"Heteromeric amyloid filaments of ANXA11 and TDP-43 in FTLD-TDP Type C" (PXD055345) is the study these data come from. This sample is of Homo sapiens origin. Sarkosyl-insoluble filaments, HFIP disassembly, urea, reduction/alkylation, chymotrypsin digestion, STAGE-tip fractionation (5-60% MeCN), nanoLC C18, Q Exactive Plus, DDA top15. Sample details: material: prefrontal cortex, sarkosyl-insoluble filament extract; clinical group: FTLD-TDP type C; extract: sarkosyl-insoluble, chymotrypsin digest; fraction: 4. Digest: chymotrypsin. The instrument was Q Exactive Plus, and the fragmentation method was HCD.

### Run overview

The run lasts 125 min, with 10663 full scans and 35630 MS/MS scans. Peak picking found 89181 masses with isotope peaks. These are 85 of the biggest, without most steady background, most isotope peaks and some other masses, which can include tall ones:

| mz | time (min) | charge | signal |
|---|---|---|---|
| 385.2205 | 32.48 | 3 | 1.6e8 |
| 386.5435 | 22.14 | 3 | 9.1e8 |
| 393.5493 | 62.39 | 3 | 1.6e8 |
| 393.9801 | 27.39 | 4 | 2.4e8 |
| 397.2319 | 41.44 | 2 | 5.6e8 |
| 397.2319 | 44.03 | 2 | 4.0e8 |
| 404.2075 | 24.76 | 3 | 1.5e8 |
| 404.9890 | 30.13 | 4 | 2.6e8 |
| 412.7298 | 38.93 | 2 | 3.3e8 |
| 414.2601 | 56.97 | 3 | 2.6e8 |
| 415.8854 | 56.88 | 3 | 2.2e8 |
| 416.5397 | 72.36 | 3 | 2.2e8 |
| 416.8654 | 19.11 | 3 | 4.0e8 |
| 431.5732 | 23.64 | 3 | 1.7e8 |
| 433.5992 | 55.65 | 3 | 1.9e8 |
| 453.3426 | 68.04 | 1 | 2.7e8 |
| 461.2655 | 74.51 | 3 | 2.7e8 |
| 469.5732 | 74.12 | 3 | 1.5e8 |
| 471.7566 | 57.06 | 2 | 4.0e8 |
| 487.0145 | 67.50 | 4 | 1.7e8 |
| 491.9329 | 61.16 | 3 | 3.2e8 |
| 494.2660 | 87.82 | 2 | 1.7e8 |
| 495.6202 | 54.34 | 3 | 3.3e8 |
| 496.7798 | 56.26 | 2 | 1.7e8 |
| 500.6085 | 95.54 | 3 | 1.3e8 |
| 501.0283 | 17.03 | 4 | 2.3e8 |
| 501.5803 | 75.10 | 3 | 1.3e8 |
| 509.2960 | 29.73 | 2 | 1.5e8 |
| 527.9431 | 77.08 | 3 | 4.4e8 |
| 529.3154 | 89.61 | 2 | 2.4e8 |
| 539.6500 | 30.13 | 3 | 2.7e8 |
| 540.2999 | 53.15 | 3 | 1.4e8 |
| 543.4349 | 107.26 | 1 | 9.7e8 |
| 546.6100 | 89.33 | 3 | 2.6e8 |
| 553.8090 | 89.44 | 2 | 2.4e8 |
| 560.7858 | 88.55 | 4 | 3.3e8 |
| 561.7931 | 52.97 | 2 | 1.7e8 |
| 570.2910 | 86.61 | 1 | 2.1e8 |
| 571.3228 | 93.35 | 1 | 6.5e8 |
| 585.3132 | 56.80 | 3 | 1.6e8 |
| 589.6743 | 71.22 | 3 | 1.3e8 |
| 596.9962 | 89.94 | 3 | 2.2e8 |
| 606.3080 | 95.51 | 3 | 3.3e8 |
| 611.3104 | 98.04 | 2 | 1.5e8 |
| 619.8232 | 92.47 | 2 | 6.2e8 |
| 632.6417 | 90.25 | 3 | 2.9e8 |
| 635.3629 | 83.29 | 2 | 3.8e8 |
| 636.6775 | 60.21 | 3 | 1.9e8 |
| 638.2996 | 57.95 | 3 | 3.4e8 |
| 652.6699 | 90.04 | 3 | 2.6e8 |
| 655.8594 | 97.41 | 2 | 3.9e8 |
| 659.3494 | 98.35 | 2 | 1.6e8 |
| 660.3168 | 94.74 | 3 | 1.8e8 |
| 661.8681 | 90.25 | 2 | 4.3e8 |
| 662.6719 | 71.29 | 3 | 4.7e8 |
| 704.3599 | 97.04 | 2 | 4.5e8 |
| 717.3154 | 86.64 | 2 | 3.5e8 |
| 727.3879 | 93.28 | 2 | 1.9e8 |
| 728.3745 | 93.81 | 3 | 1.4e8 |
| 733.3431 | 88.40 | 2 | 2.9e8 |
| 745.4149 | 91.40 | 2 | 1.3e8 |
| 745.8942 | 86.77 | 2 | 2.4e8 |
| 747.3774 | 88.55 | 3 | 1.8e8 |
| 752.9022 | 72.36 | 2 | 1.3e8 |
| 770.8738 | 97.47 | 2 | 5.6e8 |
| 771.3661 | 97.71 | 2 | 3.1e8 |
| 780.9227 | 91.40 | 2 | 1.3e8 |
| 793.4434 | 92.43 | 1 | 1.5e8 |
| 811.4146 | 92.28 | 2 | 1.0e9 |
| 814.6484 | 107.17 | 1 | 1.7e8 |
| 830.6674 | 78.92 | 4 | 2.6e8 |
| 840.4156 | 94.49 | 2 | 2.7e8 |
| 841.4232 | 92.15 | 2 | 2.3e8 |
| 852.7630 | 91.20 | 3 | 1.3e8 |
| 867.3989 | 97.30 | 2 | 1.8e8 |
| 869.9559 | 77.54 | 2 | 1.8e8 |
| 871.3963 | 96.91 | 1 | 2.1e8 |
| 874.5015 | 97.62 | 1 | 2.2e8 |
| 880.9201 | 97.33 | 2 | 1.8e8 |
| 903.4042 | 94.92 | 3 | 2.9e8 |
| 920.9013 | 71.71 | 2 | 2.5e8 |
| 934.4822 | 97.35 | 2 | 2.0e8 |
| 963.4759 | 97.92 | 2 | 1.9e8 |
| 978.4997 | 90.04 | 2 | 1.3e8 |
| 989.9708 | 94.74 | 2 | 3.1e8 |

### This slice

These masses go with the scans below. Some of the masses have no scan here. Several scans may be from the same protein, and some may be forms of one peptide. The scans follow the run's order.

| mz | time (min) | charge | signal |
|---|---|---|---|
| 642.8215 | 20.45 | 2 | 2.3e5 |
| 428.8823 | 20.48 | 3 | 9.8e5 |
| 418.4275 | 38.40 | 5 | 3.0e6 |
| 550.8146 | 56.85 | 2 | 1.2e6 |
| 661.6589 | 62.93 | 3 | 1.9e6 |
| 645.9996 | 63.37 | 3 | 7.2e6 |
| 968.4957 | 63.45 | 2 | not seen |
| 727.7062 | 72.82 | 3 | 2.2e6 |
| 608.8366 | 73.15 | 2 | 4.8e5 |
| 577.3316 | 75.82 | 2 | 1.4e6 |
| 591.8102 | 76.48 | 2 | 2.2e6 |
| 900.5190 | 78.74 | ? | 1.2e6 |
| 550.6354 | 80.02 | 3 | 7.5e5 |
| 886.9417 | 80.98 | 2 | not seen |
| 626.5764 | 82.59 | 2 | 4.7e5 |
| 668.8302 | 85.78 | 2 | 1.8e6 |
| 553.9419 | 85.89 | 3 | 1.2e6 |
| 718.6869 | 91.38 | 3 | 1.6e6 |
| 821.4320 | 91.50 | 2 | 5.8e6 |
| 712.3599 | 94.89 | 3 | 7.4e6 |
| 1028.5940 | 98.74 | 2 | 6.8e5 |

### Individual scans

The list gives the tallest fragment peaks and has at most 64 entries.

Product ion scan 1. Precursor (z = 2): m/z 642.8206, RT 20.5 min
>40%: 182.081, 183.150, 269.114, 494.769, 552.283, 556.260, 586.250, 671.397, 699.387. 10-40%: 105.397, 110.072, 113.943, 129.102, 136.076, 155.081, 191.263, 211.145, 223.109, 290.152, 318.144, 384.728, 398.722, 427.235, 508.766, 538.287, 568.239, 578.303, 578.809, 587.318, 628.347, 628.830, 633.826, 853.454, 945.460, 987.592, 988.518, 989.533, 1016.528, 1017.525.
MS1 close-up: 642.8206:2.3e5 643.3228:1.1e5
Top hit: GRKTGQAPGYSY
Match confidence: 0.95
Ion assignments:
136.076	imm Y
155.081	internal-PG
182.081	y1
269.114	y2
318.144	internal-PGY
398.722	b8^2
427.235	b9^2
508.766	b10^2
552.283	b11^2
568.239	y5-H2O
586.250	y5
628.347	b6
671.397	a7
699.387	b7
853.454	b9
1016.528	b10

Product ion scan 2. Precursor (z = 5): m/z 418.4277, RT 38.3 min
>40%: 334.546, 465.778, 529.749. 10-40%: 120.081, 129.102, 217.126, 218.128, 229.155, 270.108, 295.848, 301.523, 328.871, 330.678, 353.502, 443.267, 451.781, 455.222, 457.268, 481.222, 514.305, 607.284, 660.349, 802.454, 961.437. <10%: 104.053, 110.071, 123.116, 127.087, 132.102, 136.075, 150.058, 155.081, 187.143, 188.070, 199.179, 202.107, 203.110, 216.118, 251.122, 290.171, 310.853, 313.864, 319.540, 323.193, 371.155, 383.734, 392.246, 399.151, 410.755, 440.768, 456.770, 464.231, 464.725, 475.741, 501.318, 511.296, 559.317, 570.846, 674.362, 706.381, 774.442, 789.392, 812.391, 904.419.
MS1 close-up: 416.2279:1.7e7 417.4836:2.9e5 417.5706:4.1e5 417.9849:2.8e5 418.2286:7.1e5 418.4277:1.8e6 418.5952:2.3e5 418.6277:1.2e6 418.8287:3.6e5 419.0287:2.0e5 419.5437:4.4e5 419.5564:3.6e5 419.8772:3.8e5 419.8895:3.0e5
Top hit: none found

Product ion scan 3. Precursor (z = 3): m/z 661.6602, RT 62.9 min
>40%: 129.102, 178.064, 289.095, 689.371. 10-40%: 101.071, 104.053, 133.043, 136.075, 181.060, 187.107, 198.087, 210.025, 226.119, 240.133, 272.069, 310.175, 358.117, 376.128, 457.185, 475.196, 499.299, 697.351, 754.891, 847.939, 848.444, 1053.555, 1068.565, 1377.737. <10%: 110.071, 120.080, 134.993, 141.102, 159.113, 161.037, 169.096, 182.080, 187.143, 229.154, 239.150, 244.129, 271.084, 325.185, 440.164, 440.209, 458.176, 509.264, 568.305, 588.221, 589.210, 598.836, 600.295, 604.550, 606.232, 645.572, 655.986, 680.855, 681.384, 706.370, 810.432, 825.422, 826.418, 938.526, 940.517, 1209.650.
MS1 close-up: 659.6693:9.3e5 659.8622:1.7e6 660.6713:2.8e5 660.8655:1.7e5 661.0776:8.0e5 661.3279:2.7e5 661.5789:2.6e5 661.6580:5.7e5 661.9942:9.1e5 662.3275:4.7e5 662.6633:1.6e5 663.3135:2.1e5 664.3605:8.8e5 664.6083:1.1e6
Top hit: C[+57.0215]QSVMPAGVDKISTAQKY
Match confidence: 0.99
Ion assignments:
101.071	imm Q
104.053	imm M
133.043	a1
136.075	imm Y
141.102	internal-PA-CO
159.113	internal-SV-CO
169.096	internal-PA
182.080	y1
187.107	internal-SV
226.119	internal-PAG
244.129	internal-DK
271.084	b2-H2O
272.069	b2-NH3
289.095	b2
310.175	y2
325.185	internal-PAGV
358.117	b3-H2O
376.128	b3
457.185	b4-H2O
475.196	b4
509.264	y4
568.305	y10-NH3^2
588.221	b5-H2O
589.210	b5-NH3
606.232	b5
655.986	parent-NH3^3
680.855	y13-NH3^2
689.371	y13^2
697.351	y6
754.891	y14^2
810.432	y7
847.939	y16^2
848.444	y16^2 M+1
938.526	y8
1053.555	y9
1209.650	y11
1377.737	y13

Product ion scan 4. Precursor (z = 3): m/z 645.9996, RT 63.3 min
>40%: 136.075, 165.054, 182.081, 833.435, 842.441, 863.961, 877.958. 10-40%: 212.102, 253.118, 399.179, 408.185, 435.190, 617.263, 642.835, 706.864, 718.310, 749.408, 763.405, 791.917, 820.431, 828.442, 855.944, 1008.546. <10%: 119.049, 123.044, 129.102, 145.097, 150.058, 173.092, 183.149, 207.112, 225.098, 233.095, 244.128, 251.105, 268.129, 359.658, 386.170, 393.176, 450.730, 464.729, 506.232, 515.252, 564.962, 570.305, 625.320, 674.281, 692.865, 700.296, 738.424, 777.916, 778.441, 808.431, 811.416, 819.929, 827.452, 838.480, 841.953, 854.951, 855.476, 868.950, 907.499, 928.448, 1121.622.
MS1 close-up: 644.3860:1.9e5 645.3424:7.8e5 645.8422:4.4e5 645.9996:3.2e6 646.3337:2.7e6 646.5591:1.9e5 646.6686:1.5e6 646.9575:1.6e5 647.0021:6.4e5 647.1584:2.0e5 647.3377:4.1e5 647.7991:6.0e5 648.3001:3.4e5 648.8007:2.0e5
Top hit: SNRSGDTPITVRQLGTAY
Match confidence: 0.99
Ion assignments:
136.075	imm Y
145.097	internal-TA-CO
173.092	internal-TA
182.081	y1
253.118	y2
359.658	b7^2
393.176	y4-H2O
399.179	b8-H2O^2
408.185	b8^2
464.729	b9^2
515.252	b10^2
617.263	b6
642.835	b12^2
700.296	b7-H2O
706.864	b13^2
718.310	b7
763.405	b14^2
791.917	b15^2
808.431	y7
833.435	b16-H2O^2
842.441	b16^2
868.950	b17-H2O^2
877.958	b17^2
907.499	y8
928.448	b9
1008.546	y9
1121.622	y10

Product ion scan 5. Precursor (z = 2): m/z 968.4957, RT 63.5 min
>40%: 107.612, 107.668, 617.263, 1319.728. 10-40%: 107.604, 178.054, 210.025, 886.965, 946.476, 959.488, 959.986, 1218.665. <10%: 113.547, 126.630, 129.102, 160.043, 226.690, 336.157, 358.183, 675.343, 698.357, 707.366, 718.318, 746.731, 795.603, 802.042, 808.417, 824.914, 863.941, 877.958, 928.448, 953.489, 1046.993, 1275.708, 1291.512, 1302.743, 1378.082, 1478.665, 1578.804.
Same neutral mass as scan 4, at another charge and at about the same time. The peaks in common include that scan's b6, b7, b9, b17^2 and y7.
Top hit: SNRSGDTPITVRQLGTAY
Match confidence: 0.90
Ion assignments:
336.157	y3-H2O
358.183	b3
617.263	b6
698.357	b13-NH3^2
718.318	b7
808.417	y7
877.958	b17^2
928.448	b9
959.488	parent-H2O^2
959.986	parent-NH3^2
1218.665	y11
1319.728	y12
1578.804	y15

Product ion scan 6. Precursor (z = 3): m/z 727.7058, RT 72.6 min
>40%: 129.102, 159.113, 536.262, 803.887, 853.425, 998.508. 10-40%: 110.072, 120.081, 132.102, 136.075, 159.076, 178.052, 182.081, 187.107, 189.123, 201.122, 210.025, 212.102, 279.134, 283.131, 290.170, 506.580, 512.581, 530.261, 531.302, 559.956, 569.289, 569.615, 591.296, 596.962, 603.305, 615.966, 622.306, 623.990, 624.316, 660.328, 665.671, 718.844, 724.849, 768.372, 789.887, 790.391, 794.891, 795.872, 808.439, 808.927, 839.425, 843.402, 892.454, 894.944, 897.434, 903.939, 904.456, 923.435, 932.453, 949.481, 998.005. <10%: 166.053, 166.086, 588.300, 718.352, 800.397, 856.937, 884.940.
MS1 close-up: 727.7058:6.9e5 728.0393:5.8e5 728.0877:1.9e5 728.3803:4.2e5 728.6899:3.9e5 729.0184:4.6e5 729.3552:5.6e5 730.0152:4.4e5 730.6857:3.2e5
Top hit: SVPNASC[+57.0215]VQVVRAHESAVTGL
Match confidence: 0.90
Ion assignments:
110.072	imm H
132.102	y1
159.113	a2
187.107	b2
189.123	y2
290.170	y3
665.671	y19^3
856.937	y16^2
892.454	y17^2
949.481	y18^2
998.005	y19^2
998.508	y19^2 M+1

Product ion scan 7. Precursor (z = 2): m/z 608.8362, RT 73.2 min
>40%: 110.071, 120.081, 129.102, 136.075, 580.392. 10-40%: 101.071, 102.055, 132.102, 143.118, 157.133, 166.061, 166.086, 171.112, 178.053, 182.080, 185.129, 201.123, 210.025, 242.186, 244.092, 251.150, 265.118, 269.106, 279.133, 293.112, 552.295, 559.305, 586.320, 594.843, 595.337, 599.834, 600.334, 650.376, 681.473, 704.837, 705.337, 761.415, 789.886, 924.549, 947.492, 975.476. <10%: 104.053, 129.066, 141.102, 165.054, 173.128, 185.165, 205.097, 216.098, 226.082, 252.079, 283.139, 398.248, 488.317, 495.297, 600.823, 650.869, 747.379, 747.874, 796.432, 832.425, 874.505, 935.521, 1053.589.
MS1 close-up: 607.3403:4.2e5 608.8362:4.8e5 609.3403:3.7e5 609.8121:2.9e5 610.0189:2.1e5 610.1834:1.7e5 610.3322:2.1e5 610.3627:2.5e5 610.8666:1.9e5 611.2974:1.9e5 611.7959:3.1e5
Top hit: unidentified

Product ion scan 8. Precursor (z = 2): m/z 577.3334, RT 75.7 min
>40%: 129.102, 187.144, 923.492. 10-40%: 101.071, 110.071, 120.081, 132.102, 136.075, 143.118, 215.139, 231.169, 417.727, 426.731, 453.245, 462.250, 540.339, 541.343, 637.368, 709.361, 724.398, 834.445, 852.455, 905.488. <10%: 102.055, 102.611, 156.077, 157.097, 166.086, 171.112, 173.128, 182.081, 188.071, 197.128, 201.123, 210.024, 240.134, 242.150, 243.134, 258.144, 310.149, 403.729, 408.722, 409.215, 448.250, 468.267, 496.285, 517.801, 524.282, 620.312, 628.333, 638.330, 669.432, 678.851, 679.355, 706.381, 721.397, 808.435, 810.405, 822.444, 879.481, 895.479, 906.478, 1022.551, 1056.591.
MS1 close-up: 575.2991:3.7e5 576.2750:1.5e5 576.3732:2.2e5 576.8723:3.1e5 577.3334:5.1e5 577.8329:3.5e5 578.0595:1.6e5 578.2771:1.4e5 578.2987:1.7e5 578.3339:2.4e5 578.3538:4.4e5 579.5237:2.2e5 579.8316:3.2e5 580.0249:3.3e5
Top hit: TLTAHLSQAVL
Match confidence: 0.98
Ion assignments:
101.071	imm Q
110.071	imm H
132.102	y1
143.118	internal-AV-CO
171.112	internal-AV
173.128	internal-LS-CO
187.144	a2
197.128	b2-H2O
201.123	internal-LS
215.139	b2
231.169	y2
310.149	internal-TAH
417.727	b8-H2O^2
426.731	b8^2
453.245	b9-H2O^2
462.250	b9^2
496.285	a5
517.801	y10-H2O^2
524.282	b5
637.368	b6
706.381	b7-H2O
724.398	b7
834.445	b8-H2O
852.455	b8
905.488	b9-H2O
923.492	b9

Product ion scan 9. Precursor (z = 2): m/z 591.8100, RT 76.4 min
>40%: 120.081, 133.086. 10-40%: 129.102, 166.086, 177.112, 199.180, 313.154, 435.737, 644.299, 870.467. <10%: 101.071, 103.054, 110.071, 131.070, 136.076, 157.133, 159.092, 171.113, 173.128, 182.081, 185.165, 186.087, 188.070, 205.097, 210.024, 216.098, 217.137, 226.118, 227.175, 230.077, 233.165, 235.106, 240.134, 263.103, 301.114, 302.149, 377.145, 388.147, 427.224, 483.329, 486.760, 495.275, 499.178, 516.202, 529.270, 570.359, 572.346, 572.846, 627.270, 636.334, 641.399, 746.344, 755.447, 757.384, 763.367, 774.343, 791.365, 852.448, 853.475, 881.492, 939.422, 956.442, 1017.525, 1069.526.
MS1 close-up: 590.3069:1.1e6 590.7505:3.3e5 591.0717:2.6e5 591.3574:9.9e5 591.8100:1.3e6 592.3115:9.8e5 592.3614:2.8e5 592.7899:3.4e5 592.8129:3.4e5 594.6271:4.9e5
Top hit: LLKQSANDFF
Match confidence: 0.99
Ion assignments:
101.071	imm Q
120.081	imm F
166.086	y1
186.087	internal-AN
199.180	a2
216.098	internal-QS
227.175	b2
230.077	internal-ND
235.106	internal-DF-CO
263.103	internal-DF
301.114	internal-AND
313.154	y2
377.145	internal-NDF
388.147	internal-SAND
427.224	b8-NH3^2
435.737	b8^2
483.329	b4
570.359	b5
641.399	b6
755.447	b7
852.448	b8-H2O
870.467	b8
939.422	y8-NH3
956.442	y8
1017.525	b9
1069.526	y9

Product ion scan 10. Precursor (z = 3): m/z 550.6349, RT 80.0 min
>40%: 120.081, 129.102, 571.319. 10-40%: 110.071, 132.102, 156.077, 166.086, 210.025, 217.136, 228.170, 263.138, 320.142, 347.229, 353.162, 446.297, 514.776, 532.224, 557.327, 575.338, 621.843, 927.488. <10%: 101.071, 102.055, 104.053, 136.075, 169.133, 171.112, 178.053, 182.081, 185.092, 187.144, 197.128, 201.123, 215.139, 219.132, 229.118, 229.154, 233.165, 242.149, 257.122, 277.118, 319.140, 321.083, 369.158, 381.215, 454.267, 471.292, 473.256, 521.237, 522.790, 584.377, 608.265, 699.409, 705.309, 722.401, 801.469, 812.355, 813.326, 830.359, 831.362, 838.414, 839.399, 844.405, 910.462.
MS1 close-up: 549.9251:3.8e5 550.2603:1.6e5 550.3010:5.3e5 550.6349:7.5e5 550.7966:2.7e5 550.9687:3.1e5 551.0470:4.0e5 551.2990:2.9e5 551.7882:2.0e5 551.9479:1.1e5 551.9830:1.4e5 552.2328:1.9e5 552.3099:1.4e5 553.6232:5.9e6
Top hit: KTLQLDNNFEVKSL selected as M+1
Match confidence: 0.99
Ion assignments:
101.071	imm Q
102.055	imm E
120.081	imm F
132.102	y1
201.123	y2-H2O
215.139	y4-NH3^2
219.132	y2
347.229	y3
446.297	y4
454.267	b4-NH3
471.292	b4
557.327	y5-H2O
575.338	y5
584.377	b5
699.409	b6
722.401	y6
910.462	b8-NH3
927.488	b8

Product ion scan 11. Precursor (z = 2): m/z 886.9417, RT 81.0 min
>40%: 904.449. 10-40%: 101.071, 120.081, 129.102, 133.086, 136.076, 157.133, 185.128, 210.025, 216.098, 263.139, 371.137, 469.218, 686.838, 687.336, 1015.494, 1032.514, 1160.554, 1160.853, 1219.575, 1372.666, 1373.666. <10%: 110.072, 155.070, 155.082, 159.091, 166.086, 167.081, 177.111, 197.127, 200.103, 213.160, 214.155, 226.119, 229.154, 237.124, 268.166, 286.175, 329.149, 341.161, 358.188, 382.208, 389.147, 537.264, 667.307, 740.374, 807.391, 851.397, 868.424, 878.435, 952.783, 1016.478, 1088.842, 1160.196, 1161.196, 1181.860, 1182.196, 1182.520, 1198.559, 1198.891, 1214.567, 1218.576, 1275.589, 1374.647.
Top hit: AITNPGWQPPRESTAF selected as M+1
Match confidence: 0.99
Ion assignments:
101.071	imm Q
120.081	imm F
155.082	internal-PG
157.133	a2
159.091	imm W
166.086	y1
185.128	b2
216.098	internal-TN
226.119	internal-QP
237.124	y2
268.166	b3-H2O
286.175	b3
341.161	internal-PGW
382.208	b4-H2O
469.218	internal-PGWQ
537.264	b6-NH3
686.838	y12^2
687.336	y12^2 M+1
740.374	b7
807.391	y7
851.397	b8-NH3
868.424	b8
904.449	y8
1015.494	y9-NH3
1032.514	y9
1218.576	y10
1219.575	y10 M+1
1275.589	y11
1372.666	y12
1373.666	y12 M+1

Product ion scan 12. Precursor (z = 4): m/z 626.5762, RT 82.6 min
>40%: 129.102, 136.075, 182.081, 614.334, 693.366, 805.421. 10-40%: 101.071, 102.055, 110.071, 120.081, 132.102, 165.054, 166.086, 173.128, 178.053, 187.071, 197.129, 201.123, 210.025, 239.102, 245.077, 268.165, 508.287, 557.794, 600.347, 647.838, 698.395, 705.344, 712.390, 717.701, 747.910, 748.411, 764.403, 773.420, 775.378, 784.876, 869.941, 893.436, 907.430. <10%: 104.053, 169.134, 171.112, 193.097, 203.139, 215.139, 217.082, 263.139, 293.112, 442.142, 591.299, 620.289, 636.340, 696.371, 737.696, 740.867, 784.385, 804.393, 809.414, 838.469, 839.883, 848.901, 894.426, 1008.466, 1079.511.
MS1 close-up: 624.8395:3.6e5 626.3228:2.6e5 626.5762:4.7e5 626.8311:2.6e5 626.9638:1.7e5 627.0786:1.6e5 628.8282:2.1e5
Top hit: M[+15.9949]RQRELQVGIPVADEAGQRLGY selected as M+1
Match confidence: 0.99
Ion assignments:
101.071	imm Q
102.055	imm E
104.053	imm M
136.075	imm Y
169.134	internal-PV-CO
171.112	internal-GI
182.081	y1
187.071	internal-AD
197.129	internal-PV
217.082	internal-DE-CO
239.102	y2
245.077	internal-DE
268.165	internal-GIP
508.287	y4
557.794	b9^2
614.334	b10^2
636.340	y5
693.366	y6
712.390	b12^2
717.701	b19^3
747.910	b13^2
748.411	b13^2 M+1
764.403	y7
805.421	b14^2
869.941	b15^2
893.436	y8
1008.466	y9
1079.511	y10

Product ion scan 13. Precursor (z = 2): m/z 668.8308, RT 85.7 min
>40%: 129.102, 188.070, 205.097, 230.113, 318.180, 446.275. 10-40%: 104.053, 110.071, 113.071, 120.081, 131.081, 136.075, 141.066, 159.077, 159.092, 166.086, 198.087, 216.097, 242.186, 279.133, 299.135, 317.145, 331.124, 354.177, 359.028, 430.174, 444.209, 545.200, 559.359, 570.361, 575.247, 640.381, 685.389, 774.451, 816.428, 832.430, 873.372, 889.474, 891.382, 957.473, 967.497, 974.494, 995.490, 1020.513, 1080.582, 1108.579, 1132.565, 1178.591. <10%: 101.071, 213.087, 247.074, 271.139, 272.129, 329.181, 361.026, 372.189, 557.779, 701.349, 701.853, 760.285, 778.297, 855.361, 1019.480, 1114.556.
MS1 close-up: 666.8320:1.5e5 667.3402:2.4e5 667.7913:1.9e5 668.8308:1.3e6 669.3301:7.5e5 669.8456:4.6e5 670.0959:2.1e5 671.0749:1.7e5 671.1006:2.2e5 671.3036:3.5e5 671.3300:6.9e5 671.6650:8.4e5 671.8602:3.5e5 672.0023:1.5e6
Top hit: GTGTMDSQIKIW
Match confidence: 0.99
Ion assignments:
101.071	imm Q
104.053	imm M
131.081	a2
141.066	b2-H2O
159.077	b2
159.092	imm W
198.087	b3-H2O
205.097	y1
216.097	b3
242.186	internal-IK
247.074	internal-MD
299.135	b4-H2O
317.145	b4
318.180	y2
329.181	internal-SQI
331.124	internal-DSQ
430.174	b5-H2O
444.209	internal-DSQI
446.275	y3
545.200	b6-H2O
557.779	b11-H2O^2
559.359	y4
760.285	b8-H2O
774.451	y6
778.297	b8
873.372	b9-H2O
889.474	y7
891.382	b9
1019.480	b10
1020.513	y8
1114.556	b11-H2O
1132.565	b11
1178.591	y10

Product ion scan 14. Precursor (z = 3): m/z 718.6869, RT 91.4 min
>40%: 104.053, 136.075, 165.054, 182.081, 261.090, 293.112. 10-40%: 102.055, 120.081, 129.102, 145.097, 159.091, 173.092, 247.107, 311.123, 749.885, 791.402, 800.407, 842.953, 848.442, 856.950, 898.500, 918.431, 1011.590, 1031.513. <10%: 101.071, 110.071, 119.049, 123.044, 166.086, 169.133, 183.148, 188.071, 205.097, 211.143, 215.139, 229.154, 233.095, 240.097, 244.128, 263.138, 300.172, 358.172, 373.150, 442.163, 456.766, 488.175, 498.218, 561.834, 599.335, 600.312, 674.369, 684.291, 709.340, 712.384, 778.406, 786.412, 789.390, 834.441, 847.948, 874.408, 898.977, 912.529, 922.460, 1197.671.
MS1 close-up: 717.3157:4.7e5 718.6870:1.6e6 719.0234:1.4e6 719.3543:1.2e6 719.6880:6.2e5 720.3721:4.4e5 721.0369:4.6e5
Top hit: TAANKNKGIIWGEDTLMEY
Match confidence: 0.99
Ion assignments:
102.055	imm E
104.053	imm M
136.075	imm Y
145.097	a2
159.091	imm W
173.092	b2
182.081	y1
215.139	internal-TL
233.095	internal-ME-CO
244.128	b3
261.090	internal-ME
293.112	y2-H2O
300.172	internal-IW
311.123	y2
358.172	b4
373.150	internal-WGE
442.163	y3
488.175	internal-WGED
599.335	b11^2
600.312	b6
749.885	b14^2
791.402	b15-H2O^2
800.407	b15^2
847.948	b16-H2O^2
848.442	b16-NH3^2
856.950	b16^2
898.500	b9
1011.590	b10
1197.671	b11

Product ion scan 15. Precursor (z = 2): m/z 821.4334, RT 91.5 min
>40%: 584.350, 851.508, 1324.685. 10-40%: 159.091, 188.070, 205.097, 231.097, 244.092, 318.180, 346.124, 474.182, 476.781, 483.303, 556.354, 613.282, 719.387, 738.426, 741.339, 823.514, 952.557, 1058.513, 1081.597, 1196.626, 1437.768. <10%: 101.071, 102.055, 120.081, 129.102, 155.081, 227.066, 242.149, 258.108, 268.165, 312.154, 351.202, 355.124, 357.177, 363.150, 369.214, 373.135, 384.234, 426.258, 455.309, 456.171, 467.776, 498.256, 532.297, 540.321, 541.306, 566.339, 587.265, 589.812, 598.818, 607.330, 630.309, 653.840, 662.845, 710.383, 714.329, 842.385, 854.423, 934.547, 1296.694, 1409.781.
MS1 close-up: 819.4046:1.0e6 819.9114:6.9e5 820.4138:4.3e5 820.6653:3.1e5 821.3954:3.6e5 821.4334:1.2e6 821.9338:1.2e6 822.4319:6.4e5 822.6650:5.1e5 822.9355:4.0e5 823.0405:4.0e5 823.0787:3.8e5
Top hit: RAGVVTPGITEDQLW
Match confidence: 0.99
Ion assignments:
101.071	imm Q
102.055	imm E
155.081	internal-PG
159.091	imm W
205.097	y1
231.097	internal-TE
242.149	internal-QL
244.092	internal-DQ
268.165	internal-PGI
318.180	y2
346.124	internal-TED
355.124	internal-EDQ-H2O
357.177	internal-DQL
369.214	internal-TPGI
373.135	internal-EDQ
384.234	b4
426.258	b9^2
455.309	a5
467.776	b10-H2O^2
474.182	internal-TEDQ
476.781	b10^2
483.303	b5
498.256	internal-PGITE
532.297	b11-H2O^2
541.306	b11^2
556.354	a6
566.339	b6-H2O
584.350	b6
589.812	b12-H2O^2
598.818	b12^2
613.282	internal-PGITED
653.840	b13-H2O^2
662.845	b13^2
710.383	b14-H2O^2
719.387	b14^2
738.426	b8
823.514	a9
851.508	b9
934.547	b10-H2O
952.557	b10
1058.513	y9
1081.597	b11
1196.626	b12
1296.694	a13
1324.685	b13
1409.781	a14
1437.768	b14

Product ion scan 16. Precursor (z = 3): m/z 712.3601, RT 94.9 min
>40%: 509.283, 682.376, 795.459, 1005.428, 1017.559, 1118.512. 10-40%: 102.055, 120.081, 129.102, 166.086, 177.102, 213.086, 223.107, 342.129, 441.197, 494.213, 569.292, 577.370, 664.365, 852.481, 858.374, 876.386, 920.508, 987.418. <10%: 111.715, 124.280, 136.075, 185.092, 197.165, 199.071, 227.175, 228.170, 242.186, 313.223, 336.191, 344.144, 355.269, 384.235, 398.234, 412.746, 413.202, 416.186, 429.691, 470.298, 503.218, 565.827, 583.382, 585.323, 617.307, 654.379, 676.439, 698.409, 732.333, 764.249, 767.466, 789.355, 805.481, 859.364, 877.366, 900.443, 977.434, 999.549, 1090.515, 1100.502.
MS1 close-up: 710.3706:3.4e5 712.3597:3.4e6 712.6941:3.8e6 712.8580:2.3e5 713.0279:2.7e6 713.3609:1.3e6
Top hit: KLASGC[+57.0215]DGSEIPDEVKLIGF
Match confidence: 0.99
Ion assignments:
102.055	imm E
120.081	imm F
166.086	y1
185.092	internal-PD-CO
213.086	internal-PD
223.107	y2
227.175	internal-LI
228.170	internal-VK
242.186	b2
313.223	b3
336.191	y3
342.129	internal-PDE
344.144	internal-DEV
355.269	internal-KLI
429.691	b9-H2O^2
441.197	internal-PDEV
470.298	internal-EVKL
494.213	b10-H2O^2
503.218	b10^2
509.283	y9^2
565.827	y10^2
569.292	internal-PDEVK
577.370	y5
617.307	b6
676.439	y6
682.376	internal-PDEVKL
732.333	b7
789.355	b8
805.481	y7
858.374	b9-H2O
859.364	b9-NH3
876.386	b9
900.443	b17^2
920.508	y8
977.434	a10
987.418	b10-H2O
999.549	y9-H2O
1005.428	b10
1017.559	y9
1090.515	a11
1100.502	b11-H2O
1118.512	b11

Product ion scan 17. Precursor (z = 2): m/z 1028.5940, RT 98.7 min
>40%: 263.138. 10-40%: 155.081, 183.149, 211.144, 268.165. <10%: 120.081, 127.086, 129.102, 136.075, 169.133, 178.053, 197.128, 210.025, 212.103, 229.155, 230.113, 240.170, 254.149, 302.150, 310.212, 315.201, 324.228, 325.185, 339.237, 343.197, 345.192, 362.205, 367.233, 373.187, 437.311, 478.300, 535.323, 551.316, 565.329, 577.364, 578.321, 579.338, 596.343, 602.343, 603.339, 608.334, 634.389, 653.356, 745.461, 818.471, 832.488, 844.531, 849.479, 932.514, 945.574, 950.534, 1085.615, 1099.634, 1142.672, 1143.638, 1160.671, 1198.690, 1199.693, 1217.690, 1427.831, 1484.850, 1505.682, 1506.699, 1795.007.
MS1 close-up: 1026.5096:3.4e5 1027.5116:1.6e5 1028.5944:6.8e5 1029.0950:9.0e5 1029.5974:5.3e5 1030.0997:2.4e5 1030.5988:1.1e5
Top hit: GTAIGPVGPVTPIGPIGPIVPF
Match confidence: 0.99
Ion assignments:
120.081	imm F
127.086	internal-GP-CO
155.081	internal-GP
169.133	internal-PV-CO
183.149	internal-PI-CO
197.128	internal-PV
211.144	internal-PI
212.103	b3-H2O
230.113	b3
254.149	internal-GPV
263.138	y2
268.165	internal-IGP
310.212	internal-PIV
315.201	a4
325.185	b4-H2O
343.197	b4
362.205	y3
367.233	internal-IGPV
478.300	internal-PIGPI
535.323	internal-PIGPIG
551.316	internal-PVGPVT
578.321	b7-H2O
596.343	b7
653.356	b8
849.479	b10
932.514	b11-H2O
950.534	b11
1142.672	b13-H2O
1160.671	b13
1199.693	b14-H2O
1217.690	b14
1427.831	b16
1484.850	b17

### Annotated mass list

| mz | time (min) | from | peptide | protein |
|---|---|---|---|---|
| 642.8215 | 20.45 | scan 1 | GRKTGQAPGYSY | CYCS |
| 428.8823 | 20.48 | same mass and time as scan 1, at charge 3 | GRKTGQAPGYSY | CYCS |
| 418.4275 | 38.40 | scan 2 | unknown | - |
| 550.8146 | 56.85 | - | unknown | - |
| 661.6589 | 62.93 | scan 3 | C[+57.0215]QSVMPAGVDKISTAQKY | NUP205 |
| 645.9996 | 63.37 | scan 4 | SNRSGDTPITVRQLGTAY | SFXN3 |
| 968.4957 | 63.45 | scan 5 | SNRSGDTPITVRQLGTAY | SFXN3 |
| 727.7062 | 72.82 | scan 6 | SVPNASC[+57.0215]VQVVRAHESAVTGL | PRPF19 |
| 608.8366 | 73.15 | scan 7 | unknown | - |
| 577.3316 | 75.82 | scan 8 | TLTAHLSQAVL | NUP205 |
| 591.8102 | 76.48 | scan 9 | LLKQSANDFF | NUP205 |
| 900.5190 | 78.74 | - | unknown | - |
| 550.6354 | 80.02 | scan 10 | KTLQLDNNFEVKSL selected as M+1 | PRPF19 |
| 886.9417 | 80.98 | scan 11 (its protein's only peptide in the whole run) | AITNPGWQPPRESTAF selected as M+1 | ATG9A (rests on one peptide) |
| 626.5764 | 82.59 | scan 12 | M[+15.9949]RQRELQVGIPVADEAGQRLGY selected as M+1 | SFXN3 |
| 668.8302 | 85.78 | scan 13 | GTGTMDSQIKIW | PRPF19 |
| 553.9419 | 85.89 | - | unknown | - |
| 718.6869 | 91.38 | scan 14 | TAANKNKGIIWGEDTLMEY | CYCS |
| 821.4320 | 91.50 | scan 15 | RAGVVTPGITEDQLW | SFXN3 |
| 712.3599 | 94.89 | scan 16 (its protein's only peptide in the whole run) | KLASGC[+57.0215]DGSEIPDEVKLIGF | STK39 (rests on one peptide) |
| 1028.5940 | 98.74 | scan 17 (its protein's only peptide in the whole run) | GTAIGPVGPVTPIGPIGPIVPF | UBQLN2 (rests on one peptide) |

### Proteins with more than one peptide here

- Scans 1 and 14: 2 peptides of Cytochrome c (CYCS, P99999). These scans cover residues 38-68 of its 105 residues.
- Scans 3, 8 and 9: 3 peptides of Nuclear pore complex protein Nup205 (NUP205, Q92621). These scans cover residues 1341-1351, 1818-1827 and 1855-1872 of its 2012 residues.
- Scans 4, 5, 12 and 15: 3 peptides of Sideroflexin-3 (SFXN3, Q9BWM7). These scans cover residues 54-68, 133-150 and 195-216 of its 321 residues.
- Scans 6, 10 and 13: 3 peptides of Pre-mRNA-processing factor 19 (PRPF19, Q9UMS4). These scans cover residues 292-312, 366-377 and 428-441 of its 504 residues.